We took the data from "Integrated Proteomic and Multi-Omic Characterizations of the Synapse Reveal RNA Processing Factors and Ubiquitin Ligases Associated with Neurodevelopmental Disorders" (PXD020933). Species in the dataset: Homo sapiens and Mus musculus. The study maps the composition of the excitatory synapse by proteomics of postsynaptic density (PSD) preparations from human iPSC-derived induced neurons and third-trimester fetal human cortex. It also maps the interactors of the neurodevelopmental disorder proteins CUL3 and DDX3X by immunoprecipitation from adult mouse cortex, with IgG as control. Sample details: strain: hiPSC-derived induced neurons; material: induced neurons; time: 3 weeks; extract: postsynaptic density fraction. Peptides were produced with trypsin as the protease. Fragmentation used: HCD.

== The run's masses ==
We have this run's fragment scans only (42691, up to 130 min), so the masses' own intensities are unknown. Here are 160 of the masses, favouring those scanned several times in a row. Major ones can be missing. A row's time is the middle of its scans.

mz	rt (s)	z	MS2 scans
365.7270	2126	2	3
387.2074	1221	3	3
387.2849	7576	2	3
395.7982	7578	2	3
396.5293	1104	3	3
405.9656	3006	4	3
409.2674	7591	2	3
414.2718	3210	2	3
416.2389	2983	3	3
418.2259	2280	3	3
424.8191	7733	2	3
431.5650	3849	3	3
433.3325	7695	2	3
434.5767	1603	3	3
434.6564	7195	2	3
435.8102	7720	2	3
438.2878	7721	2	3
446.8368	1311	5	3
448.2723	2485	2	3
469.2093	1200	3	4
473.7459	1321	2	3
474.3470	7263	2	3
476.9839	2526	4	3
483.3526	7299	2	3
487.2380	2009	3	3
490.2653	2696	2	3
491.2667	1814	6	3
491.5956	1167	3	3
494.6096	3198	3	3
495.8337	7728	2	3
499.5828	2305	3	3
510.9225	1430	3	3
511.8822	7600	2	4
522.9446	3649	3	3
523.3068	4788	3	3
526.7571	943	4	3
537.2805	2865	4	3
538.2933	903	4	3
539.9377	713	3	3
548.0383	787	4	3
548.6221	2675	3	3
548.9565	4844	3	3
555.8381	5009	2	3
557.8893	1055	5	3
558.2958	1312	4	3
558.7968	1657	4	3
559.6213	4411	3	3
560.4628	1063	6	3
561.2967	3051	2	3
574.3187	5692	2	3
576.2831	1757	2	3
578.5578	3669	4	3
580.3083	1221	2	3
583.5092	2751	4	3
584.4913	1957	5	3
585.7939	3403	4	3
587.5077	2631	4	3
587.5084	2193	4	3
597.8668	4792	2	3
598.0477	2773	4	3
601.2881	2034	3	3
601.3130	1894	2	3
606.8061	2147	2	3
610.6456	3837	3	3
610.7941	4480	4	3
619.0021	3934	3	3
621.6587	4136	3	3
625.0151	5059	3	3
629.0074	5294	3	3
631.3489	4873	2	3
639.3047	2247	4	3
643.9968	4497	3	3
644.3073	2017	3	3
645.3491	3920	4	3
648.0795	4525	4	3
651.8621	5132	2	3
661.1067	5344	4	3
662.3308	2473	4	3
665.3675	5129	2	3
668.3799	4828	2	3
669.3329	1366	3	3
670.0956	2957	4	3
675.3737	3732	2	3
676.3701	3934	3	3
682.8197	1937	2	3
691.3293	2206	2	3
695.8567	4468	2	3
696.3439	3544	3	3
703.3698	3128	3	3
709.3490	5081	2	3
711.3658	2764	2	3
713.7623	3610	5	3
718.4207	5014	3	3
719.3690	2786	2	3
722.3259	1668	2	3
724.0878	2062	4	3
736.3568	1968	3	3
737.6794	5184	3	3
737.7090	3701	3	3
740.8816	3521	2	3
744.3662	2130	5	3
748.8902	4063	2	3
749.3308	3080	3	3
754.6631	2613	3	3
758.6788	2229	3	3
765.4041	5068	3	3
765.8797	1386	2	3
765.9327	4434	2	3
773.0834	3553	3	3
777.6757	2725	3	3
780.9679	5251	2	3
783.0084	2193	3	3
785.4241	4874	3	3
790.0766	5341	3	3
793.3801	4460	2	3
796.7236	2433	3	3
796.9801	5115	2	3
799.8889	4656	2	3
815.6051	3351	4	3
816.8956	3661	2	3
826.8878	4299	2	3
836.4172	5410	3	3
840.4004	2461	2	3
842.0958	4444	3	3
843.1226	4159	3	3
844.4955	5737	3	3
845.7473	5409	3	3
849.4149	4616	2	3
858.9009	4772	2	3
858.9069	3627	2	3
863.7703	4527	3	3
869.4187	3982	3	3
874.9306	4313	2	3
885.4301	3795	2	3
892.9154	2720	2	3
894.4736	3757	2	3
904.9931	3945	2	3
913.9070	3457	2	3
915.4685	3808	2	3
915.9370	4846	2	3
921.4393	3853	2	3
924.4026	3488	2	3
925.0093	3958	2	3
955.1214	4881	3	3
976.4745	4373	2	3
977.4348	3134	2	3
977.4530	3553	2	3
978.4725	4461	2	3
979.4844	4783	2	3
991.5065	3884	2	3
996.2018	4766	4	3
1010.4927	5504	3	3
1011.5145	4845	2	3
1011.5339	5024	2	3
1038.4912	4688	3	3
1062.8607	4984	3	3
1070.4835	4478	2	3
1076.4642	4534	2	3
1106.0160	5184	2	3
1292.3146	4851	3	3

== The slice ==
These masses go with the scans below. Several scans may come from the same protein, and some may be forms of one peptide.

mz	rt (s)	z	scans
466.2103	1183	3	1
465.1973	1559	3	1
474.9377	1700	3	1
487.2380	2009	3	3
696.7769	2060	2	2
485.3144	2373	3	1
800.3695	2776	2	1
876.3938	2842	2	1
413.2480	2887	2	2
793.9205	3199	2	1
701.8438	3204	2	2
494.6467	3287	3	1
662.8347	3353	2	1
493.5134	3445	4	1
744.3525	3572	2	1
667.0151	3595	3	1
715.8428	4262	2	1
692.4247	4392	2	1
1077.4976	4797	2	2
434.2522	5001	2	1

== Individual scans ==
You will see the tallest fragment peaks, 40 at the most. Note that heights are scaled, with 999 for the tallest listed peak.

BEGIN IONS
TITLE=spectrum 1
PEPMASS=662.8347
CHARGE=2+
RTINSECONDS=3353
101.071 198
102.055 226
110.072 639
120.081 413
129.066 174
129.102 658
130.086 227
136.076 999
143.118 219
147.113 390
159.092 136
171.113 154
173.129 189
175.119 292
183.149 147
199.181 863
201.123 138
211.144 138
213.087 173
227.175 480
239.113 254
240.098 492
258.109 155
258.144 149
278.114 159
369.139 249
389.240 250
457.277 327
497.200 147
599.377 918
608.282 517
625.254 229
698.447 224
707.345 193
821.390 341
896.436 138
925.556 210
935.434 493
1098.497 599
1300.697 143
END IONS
Assigned peaks: y1 = 175.119 | y5 = 608.282 | y6 = 707.345 | y7 = 821.390 | y8 = 935.434 | y9 = 1098.497 | b2 = 227.175 | a2 = 199.181 | immonium F = 120.081 | immonium Y = 136.076
Best candidate: LLYNNVS[+27.9949]NFGR (0.85)
Source protein: Clathrin heavy chain 1 (CLTC, Q00610)

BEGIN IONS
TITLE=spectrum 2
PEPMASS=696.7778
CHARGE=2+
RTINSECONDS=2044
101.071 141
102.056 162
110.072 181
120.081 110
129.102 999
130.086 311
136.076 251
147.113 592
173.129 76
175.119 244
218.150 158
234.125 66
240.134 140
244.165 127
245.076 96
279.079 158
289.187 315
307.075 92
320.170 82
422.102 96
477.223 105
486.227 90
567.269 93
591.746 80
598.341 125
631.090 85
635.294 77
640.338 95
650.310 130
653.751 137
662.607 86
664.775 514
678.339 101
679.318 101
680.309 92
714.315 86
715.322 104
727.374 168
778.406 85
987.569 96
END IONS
Assigned peaks: y1 = 147.113 | y2 = 218.150 | y3 = 289.187 | y6 = 714.315 | y8++ = 486.227 | b2 = 307.075 | b3 = 422.102 | y1-H2O = 129.102 | y1-NH3 = 130.086 | y6-CH4SO = 650.310 | y7-CH4SO = 778.406 | y8-H2O++ = 477.223 | a2 = 279.079 | precursor-CH4SO++ = 664.775 | immonium E = 102.056 | immonium Y = 136.076
Best candidate: C[+39.9949]YDEKM[+15.9949]YDAAK (0.75)
Source protein: Clathrin heavy chain 1 (CLTC, Q00610), if the peptide is right

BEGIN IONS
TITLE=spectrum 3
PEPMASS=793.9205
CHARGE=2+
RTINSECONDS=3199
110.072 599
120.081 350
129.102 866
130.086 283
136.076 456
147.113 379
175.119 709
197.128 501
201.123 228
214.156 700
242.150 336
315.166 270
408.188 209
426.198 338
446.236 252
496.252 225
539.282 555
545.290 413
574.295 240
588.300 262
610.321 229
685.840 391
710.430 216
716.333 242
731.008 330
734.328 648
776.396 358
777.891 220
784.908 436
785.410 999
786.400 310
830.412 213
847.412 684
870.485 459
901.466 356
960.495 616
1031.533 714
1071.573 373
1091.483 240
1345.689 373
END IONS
Assigned peaks: y1 = 147.113 | y4 = 446.236 | y5 = 574.295 | y6 = 734.328 | y7 = 847.412 | y8 = 960.495 | y9 = 1031.533 | y12 = 1345.689 | b2 = 242.150 | y1-H2O = 129.102 | y1-NH3 = 130.086 | y3-NH3 = 315.166 | b4-NH3 = 426.198 | b5-NH3 = 539.282 | b6-NH3 = 610.321 | a2 = 214.156 | precursor-H2O++ = 784.908 | precursor-NH3++ = 785.410 | int. LS = 201.123
Best candidate: QLSNLALLC[+57.0215]QNQGK (0.99)
Source protein: Kinesin light chain 2 (KLC2, Q9H0B6)

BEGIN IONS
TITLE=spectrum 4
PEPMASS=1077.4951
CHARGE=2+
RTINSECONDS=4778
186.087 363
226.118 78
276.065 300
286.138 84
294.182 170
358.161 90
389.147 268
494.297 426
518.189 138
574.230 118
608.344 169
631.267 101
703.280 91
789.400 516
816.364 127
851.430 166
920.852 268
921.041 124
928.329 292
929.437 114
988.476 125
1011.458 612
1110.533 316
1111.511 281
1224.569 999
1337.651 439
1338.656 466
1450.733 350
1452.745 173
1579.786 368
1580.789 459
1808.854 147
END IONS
Assigned peaks: y2 = 294.182 | y4 = 494.297 | y5 = 608.344 | y7 = 851.430 | y8 = 1011.458 | y9 = 1110.533 | y10 = 1224.569 | y11 = 1337.651 | y12 = 1450.733 | y13 = 1579.786 | b2 = 186.087 | b5 = 574.230 | b6 = 703.280 | b7 = 816.364 | b8 = 929.437 | int. C[+57.0215]D = 276.065 | int. DLE = 358.161 | int. C[+57.0215]DL = 389.147 | int. C[+57.0215]DLE = 518.189 | y11 13C = 1338.656 | y13 13C = 1580.789
Best candidate: GQC[+57.0215]DLELINVC[+57.0215]NENSLFK with an M+1 precursor (0.90)
Source protein: Clathrin heavy chain 1 (CLTC, Q00610)

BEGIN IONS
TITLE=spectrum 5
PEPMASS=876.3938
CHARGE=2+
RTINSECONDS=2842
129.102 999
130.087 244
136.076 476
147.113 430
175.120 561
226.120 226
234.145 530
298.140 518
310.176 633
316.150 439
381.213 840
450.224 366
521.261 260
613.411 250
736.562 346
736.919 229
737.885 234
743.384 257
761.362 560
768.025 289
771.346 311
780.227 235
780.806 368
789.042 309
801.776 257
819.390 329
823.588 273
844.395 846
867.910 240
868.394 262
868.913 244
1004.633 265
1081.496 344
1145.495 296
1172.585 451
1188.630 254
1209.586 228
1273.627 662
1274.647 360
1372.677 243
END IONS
Assigned peaks: y1 = 147.113 | y2 = 234.145 | y4 = 450.224 | y5 = 521.261 | y10 = 1145.495 | b3 = 316.150 | y1-H2O = 129.102 | y1-NH3 = 130.087 | y11-CH4SO = 1209.586 | b3-H2O = 298.140 | precursor-CH4SO++ = 844.395 | immonium Y = 136.076
Best candidate: DSLYKDAM[+15.9949]QYASESK (0.90)
Source protein: Clathrin heavy chain 1 (CLTC, Q00610)

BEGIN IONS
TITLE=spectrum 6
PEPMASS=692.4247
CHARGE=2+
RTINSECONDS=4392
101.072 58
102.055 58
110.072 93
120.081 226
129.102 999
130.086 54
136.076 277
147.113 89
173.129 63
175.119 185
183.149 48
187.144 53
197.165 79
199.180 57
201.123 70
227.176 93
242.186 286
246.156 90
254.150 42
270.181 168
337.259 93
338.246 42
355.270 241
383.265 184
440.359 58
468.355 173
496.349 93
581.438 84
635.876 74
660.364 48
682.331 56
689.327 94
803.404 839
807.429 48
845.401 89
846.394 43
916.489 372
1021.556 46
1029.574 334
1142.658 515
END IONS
Assigned peaks: y1 = 175.119 | y2 = 246.156 | y6 = 803.404 | y7 = 916.489 | y8 = 1029.574 | y9 = 1142.658 | y10++ = 635.876 | b2 = 242.186 | b3 = 355.270 | b4 = 468.355 | b5 = 581.438 | y5-NH3 = 689.327 | b3-H2O = 337.259 | b3-NH3 = 338.246 | a4 = 440.359 | int. LL-CO = 199.180 | int. LL = 227.176 | immonium E = 102.055
Best candidate: LKLLLPW[+31.9898]LEAR (0.85)
Source protein: Clathrin heavy chain 1 (CLTC, Q00610)

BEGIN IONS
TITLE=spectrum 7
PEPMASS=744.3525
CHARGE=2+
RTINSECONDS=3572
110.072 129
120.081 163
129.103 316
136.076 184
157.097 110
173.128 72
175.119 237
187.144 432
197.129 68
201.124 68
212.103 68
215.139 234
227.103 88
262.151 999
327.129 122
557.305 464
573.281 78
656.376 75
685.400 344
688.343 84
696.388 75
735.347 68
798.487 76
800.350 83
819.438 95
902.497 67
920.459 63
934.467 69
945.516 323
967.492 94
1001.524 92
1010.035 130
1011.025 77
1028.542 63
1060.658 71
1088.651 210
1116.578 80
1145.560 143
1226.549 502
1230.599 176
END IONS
Assigned peaks: nothing assigned
Best candidate: not identified

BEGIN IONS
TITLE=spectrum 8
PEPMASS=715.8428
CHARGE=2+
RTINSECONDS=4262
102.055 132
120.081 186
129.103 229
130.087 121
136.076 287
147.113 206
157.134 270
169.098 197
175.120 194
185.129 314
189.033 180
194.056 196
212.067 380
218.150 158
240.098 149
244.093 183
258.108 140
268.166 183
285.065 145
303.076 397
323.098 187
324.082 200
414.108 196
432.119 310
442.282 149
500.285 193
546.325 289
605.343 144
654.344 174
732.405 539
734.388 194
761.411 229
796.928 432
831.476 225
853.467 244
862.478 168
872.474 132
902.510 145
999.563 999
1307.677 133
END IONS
Assigned peaks: y1 = 147.113 | y2 = 218.150 | y5 = 546.325 | y6 = 732.405 | y7 = 831.476 | y8 = 902.510 | y9 = 999.563 | y9++ = 500.285 | b1 = 189.033 | b2 = 303.076 | b3 = 432.119 | y1-H2O = 129.103 | y1-NH3 = 130.087 | b2-H2O = 285.065 | b3-H2O = 414.108 | int. LA-CO = 157.134 | int. PA = 169.098 | int. LA = 185.129 | int. NE = 244.093 | int. PAV = 268.166 | immonium E = 102.055
Best candidate: [+27.9949]-C[+57.0215]NEPAVWSQLAK (0.90)
Source protein: Clathrin heavy chain 1 (CLTC, Q00610)

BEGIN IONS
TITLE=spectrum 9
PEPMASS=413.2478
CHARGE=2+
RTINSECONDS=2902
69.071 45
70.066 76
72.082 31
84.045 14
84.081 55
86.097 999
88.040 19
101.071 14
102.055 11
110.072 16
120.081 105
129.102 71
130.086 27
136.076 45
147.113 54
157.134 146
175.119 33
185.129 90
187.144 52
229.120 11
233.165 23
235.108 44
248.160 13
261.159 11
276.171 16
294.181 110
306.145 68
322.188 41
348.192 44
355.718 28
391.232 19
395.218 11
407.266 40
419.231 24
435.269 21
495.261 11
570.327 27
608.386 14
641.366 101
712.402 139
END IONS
Assigned peaks: y1 = 147.113 | y2 = 294.181 | y3 = 407.266 | y4 = 570.327 | y5 = 641.366 | y6 = 712.402 | b2 = 185.129 | b4 = 419.231 | y1-H2O = 129.102 | y1-NH3 = 130.086 | y2-H2O = 276.171 | y6-NH3++ = 348.192 | a2 = 157.134 | a4 = 391.232 | int. LF-CO = 233.165 | int. AY = 235.108 | int. LF = 261.159 | int. AAY = 306.145 | int. AYLF = 495.261 | immonium K-NH3 = 84.081 | immonium L/I = 86.097 | immonium F = 120.081 | immonium Y = 136.076
Best candidate: IAAYLFK (0.99)
Source protein: Clathrin heavy chain 1 (CLTC, Q00610)

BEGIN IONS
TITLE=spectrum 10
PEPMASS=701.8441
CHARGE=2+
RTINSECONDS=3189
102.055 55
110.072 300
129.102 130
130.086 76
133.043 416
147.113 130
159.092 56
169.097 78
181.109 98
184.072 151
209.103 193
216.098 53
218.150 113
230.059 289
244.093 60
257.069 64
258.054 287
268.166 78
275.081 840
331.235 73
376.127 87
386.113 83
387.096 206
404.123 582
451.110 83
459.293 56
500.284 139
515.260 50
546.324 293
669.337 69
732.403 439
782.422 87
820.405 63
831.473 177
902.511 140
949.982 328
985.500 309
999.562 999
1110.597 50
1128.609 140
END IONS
Against scan 8, this peptide measures about 28.00 Da lighter. The peaks in common include scan 8's y1, y2, y5, y6, y7, y8, y9 and y9++. Moved by the same mass: scan 8's b2 to 275.081, b3 to 404.123.
Assigned peaks: y1 = 147.113 | y2 = 218.150 | y3 = 331.235 | y4 = 459.293 | y5 = 546.324 | y6 = 732.403 | y7 = 831.473 | y8 = 902.511 | y9 = 999.562 | y9++ = 500.284 | y10 = 1128.609 | b2 = 275.081 | b3 = 404.123 | y1-H2O = 129.102 | y1-NH3 = 130.086 | y10-H2O = 1110.597 | b2-H2O = 257.069 | b2-NH3 = 258.054 | b3-H2O = 386.113 | b3-NH3 = 387.096 | a1 = 133.043 | a3 = 376.127 | int. PA = 169.097 | int. SQ = 216.098 | int. NE = 244.093 | int. PAV = 268.166 | int. WSQL = 515.260 | int. PAVWSQ = 669.337 | immonium E = 102.055 | immonium W = 159.092
Best candidate: C[+57.0215]NEPAVWSQLAK (0.99)
Source protein: Clathrin heavy chain 1 (CLTC, Q00610)

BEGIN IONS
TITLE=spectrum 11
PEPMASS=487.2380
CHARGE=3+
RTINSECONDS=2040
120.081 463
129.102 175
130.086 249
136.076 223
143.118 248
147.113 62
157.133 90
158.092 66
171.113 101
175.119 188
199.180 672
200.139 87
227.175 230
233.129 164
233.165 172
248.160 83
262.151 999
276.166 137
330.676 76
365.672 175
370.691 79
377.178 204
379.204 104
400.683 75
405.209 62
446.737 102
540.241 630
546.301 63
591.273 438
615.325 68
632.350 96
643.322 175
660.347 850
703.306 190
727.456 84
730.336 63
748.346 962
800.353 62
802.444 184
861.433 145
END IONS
Assigned peaks: y1 = 175.119 | y2 = 262.151 | y3 = 377.178 | y4 = 540.241 | y5 = 703.306 | y6 = 800.353 | y6++ = 400.683 | b4 = 546.301 | b5 = 660.347 | b5++ = 330.676 | b6++ = 379.204 | y1-NH3 = 158.092 | b5-NH3 = 643.322 | b6-NH3++ = 370.691 | a2 = 233.165 | a5 = 632.350 | immonium F = 120.081 | immonium Y = 136.076
Best candidate: FLRENPYYDSR (0.99)
Source protein: Clathrin heavy chain 1 (CLTC, Q00610)

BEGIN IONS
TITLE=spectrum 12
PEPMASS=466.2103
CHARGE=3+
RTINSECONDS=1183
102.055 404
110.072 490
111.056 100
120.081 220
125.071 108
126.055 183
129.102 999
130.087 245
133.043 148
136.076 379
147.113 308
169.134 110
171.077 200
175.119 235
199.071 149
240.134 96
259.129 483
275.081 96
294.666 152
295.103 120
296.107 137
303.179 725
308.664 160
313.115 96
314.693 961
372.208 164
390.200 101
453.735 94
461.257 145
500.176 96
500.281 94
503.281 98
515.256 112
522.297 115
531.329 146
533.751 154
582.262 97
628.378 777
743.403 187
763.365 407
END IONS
Assigned peaks: y1 = 147.113 | y4 = 531.329 | y5 = 628.378 | y5++ = 314.693 | y6 = 743.403 | y6++ = 372.208 | y7++ = 453.735 | y8++ = 533.751 | y1-H2O = 129.102 | y1-NH3 = 130.087 | y9-NH3++ = 582.262 | b2-H2O = 199.071 | b3-H2O = 313.115 | a1 = 102.055 | int. NC[+57.0215] = 275.081 | immonium C(cam) = 133.043 | immonium Y = 136.076
Best candidate: ESNC[+57.0215]YDPERVK (0.99)
Source protein: Clathrin heavy chain 1 (CLTC, Q00610)

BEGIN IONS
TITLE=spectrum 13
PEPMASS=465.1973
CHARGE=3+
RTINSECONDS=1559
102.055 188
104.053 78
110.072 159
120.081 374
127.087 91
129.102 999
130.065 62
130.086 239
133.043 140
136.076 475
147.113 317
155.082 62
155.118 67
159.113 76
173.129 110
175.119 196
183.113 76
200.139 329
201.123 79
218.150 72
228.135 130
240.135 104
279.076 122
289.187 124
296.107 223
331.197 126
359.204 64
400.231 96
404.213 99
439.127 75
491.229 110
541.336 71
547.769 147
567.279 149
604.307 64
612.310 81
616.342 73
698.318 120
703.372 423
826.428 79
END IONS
Assigned peaks: y1 = 147.113 | y2 = 218.150 | y3 = 289.187 | y4 = 404.213 | y5 = 567.279 | y6 = 698.318 | b3 = 439.127 | y1-H2O = 129.102 | y1-NH3 = 130.086 | y2-H2O = 200.139 | y2-NH3 = 201.123 | a1 = 133.043 | a2 = 296.107 | immonium E = 102.055 | immonium M = 104.053 | immonium Y = 136.076
Best candidate: C[+57.0215]YDEKMYDAAK (0.99)
Source protein: Clathrin heavy chain 1 (CLTC, Q00610)

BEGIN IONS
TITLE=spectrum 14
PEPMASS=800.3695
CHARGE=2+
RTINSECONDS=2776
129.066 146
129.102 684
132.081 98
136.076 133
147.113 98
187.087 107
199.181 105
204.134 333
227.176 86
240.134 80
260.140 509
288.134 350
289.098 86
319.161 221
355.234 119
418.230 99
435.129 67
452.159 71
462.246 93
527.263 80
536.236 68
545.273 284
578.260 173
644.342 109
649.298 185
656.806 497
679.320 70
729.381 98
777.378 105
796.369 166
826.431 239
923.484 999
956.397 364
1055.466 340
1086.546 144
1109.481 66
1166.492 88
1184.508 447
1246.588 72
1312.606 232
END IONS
Assigned peaks: y1 = 147.113 | y2 = 204.134 | y3 = 319.161 | y4 = 418.230 | y5 = 578.260 | y6 = 649.298 | y7 = 796.369 | y8 = 956.397 | y9 = 1055.466 | y10 = 1184.508 | y11 = 1312.606 | y11++ = 656.806 | b2 = 288.134 | b4 = 545.273 | b5 = 644.342 | y1-H2O = 129.102 | y10-H2O = 1166.492 | b4-H2O = 527.263 | a2 = 260.140
Best candidate: TWKEVC[+57.0215]FAC[+57.0215]VDGK (0.99)
Source protein: Clathrin heavy chain 1 (CLTC, Q00610)
Likely interfering peptide: LLQC[+57.0215]YPPPEDAAVK [z=2] - b2 = 227.176 | b3 = 355.234 | y7 = 729.381 | y8 = 826.431 | y9 = 923.484 | y10 = 1086.546

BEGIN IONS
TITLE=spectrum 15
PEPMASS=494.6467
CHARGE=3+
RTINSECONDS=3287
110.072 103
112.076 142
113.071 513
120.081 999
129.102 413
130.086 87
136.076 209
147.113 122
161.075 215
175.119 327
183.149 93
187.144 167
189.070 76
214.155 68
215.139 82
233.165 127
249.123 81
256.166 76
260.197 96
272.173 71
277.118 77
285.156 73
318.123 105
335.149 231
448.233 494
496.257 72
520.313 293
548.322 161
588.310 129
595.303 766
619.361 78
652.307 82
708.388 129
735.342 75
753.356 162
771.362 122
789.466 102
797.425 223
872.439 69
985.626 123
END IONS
Assigned peaks: y1 = 175.119 | y4 = 548.322 | y8 = 985.626 | b2 = 256.166 | immonium Y = 136.076
Best candidate: [+27.9949]-VKQLPLVKPYLR (0.20); VK[+27.9949]QLPLVKPYLR (0.20)
Same sequence; the site is what is uncertain.
Source protein: Clathrin heavy chain 1 (CLTC, Q00610), if the peptide is right

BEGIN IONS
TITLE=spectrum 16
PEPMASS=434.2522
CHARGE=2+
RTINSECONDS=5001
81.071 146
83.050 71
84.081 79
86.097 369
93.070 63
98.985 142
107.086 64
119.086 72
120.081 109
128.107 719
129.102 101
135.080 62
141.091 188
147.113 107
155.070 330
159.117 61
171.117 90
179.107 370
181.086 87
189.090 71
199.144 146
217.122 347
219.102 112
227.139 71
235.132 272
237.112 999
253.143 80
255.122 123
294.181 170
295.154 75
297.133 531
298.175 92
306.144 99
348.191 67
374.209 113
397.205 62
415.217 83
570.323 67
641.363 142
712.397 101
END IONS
Relative to scan 9, this peptide measures about 42.01 Da heavier. Recurring here: that scan's y1, y2, y4, y5 and y6. Moved by the same mass: that scan's b2 to 227.139.
Assigned peaks: y1 = 147.113 | y2 = 294.181 | y4 = 570.323 | y5 = 641.363 | y6 = 712.397 | b2 = 227.139 | b3 = 298.175 | y1-H2O = 129.102 | y6-NH3++ = 348.191 | a1 = 128.107 | a2 = 199.144 | int. AAY = 306.144 | immonium K-NH3 = 84.081 | immonium L/I = 86.097 | immonium F = 120.081
Best candidate: [+42.0106]-IAAYLFK (0.75)
Source protein: Clathrin heavy chain 1 (CLTC, Q00610), if the peptide is right

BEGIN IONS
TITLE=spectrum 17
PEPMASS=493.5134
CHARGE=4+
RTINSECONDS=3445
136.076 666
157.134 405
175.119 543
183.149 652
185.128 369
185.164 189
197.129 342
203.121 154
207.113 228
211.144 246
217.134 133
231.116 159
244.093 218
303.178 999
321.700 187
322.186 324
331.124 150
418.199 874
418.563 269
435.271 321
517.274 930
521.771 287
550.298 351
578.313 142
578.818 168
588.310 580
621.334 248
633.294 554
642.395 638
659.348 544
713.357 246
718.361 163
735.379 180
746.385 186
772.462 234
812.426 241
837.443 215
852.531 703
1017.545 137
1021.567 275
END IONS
Assigned peaks: y1 = 175.119 | y3 = 303.178 | y5 = 517.274 | y6 = 588.310 | y7 = 659.348 | b2 = 185.128 | b10 = 1021.567 | a2 = 157.134 | int. DGA = 244.093 | immonium Y = 136.076
Best candidate: LASTLVHLGEYQAAVDGAR (0.90)
Source protein: Clathrin heavy chain 1 (CLTC, Q00610)

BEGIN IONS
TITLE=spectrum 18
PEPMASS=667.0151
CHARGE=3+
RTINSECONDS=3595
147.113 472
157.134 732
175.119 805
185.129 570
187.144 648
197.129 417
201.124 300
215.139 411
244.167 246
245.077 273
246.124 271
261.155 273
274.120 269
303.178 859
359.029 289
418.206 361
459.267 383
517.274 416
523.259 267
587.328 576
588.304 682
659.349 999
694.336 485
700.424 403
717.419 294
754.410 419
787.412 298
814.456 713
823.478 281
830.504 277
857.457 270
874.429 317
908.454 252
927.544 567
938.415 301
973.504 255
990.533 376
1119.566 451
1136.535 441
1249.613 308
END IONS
Assigned peaks: y1 = 175.119 | y3 = 303.178 | y4 = 418.206 | y5 = 517.274 | y7 = 659.349 | y8 = 787.412 | y11 = 1136.535 | y12 = 1249.613 | b2 = 185.129 | a2 = 157.134
Best candidate: LAS[+27.9949]TLVHLGEYQAAVDGAR (0.50); [+27.9949]-LASTLVHLGEYQAAVDGAR (0.20); LAST[+27.9949]LVHLGEYQAAVDGAR (0.15)
Same sequence; the site is what is uncertain.
Source protein: Clathrin heavy chain 1 (CLTC, Q00610)

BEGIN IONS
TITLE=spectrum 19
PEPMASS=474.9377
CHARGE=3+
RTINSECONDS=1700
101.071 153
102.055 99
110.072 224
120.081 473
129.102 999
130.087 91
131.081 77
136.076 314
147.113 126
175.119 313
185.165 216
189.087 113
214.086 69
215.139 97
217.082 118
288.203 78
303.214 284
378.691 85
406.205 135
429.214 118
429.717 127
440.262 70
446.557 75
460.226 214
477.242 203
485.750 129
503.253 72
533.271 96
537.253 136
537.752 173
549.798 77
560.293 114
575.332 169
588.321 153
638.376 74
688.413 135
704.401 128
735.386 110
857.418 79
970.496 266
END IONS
Assigned peaks: y1 = 175.119 | y4 = 460.226 | y5 = 588.321 | y6 = 735.386 | b5 = 575.332 | b6 = 688.413 | y9-NH3++ = 533.271 | immonium F = 120.081 | immonium Y = 136.076
Best candidate: RIAAYLFKGNNR (0.90)
Source protein: Clathrin heavy chain 1 (CLTC, Q00610)

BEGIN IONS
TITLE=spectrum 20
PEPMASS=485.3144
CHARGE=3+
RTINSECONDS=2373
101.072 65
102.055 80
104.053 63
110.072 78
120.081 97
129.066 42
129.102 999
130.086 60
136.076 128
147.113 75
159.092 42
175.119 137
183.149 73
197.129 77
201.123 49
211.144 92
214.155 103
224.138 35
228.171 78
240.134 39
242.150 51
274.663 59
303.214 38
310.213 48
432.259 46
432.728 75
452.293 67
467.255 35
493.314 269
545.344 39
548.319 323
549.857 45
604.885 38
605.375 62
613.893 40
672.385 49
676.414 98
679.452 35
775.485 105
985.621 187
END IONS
Assigned peaks: y1 = 175.119 | y4 = 548.319 | y4++ = 274.663 | y5 = 676.414 | y6 = 775.485 | y8 = 985.621 | y8++ = 493.314 | y9++ = 549.857 | b2 = 228.171 | b6 = 679.452 | y10-NH3++ = 605.375 | b2-NH3 = 211.144 | b4-NH3 = 452.293 | int. QL-CO = 214.155 | int. QL = 242.150 | int. PLV = 310.213 | immonium Q = 101.072 | immonium Y = 136.076
Best candidate: VKQLPLVKPYLR (0.99)
Source protein: Clathrin heavy chain 1 (CLTC, Q00610)

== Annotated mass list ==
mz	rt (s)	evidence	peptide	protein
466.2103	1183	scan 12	ESNC[+57.0215]YDPERVK	CLTC
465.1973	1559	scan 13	C[+57.0215]YDEKMYDAAK	CLTC
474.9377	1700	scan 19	RIAAYLFKGNNR	CLTC
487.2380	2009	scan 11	FLRENPYYDSR	CLTC
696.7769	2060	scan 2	C[+39.9949]YDEKM[+15.9949]YDAAK (uncertain)	CLTC, if the peptide is right
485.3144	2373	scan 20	VKQLPLVKPYLR	CLTC
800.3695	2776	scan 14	TWKEVC[+57.0215]FAC[+57.0215]VDGK	CLTC
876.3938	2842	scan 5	DSLYKDAM[+15.9949]QYASESK	CLTC
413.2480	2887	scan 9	IAAYLFK	CLTC
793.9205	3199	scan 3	QLSNLALLC[+57.0215]QNQGK	KLC2
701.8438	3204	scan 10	C[+57.0215]NEPAVWSQLAK	CLTC
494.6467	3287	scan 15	[+27.9949]-VKQLPLVKPYLR (only a guess)	CLTC, if the peptide is right
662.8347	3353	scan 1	LLYNNVS[+27.9949]NFGR	CLTC
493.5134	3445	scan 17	LASTLVHLGEYQAAVDGAR	CLTC
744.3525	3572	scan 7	unknown	-
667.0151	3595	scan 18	LAS[+27.9949]TLVHLGEYQAAVDGAR (site uncertain)	CLTC
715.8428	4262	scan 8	[+27.9949]-C[+57.0215]NEPAVWSQLAK	CLTC
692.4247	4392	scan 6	LKLLLPW[+31.9898]LEAR	CLTC
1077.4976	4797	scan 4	GQC[+57.0215]DLELINVC[+57.0215]NENSLFK with an M+1 precursor	CLTC
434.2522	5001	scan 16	[+42.0106]-IAAYLFK (uncertain)	CLTC, if the peptide is right

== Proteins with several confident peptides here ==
- Scans 1, 4, 5, 6, 8, 9, 10, 11, 12, 13, 14, 17, 18, 19 and 20: 13 peptides of Clathrin heavy chain 1 (CLTC, Q00610). These scans cover residues 750-760, 855-865, 893-903, 924-941, 1102-1113, 1205-1245, 1252-1264, 1442-1453, 1509-1520 and 1531-1545 of its 1675 residues. Scans 2, 15 and 16 may belong here too.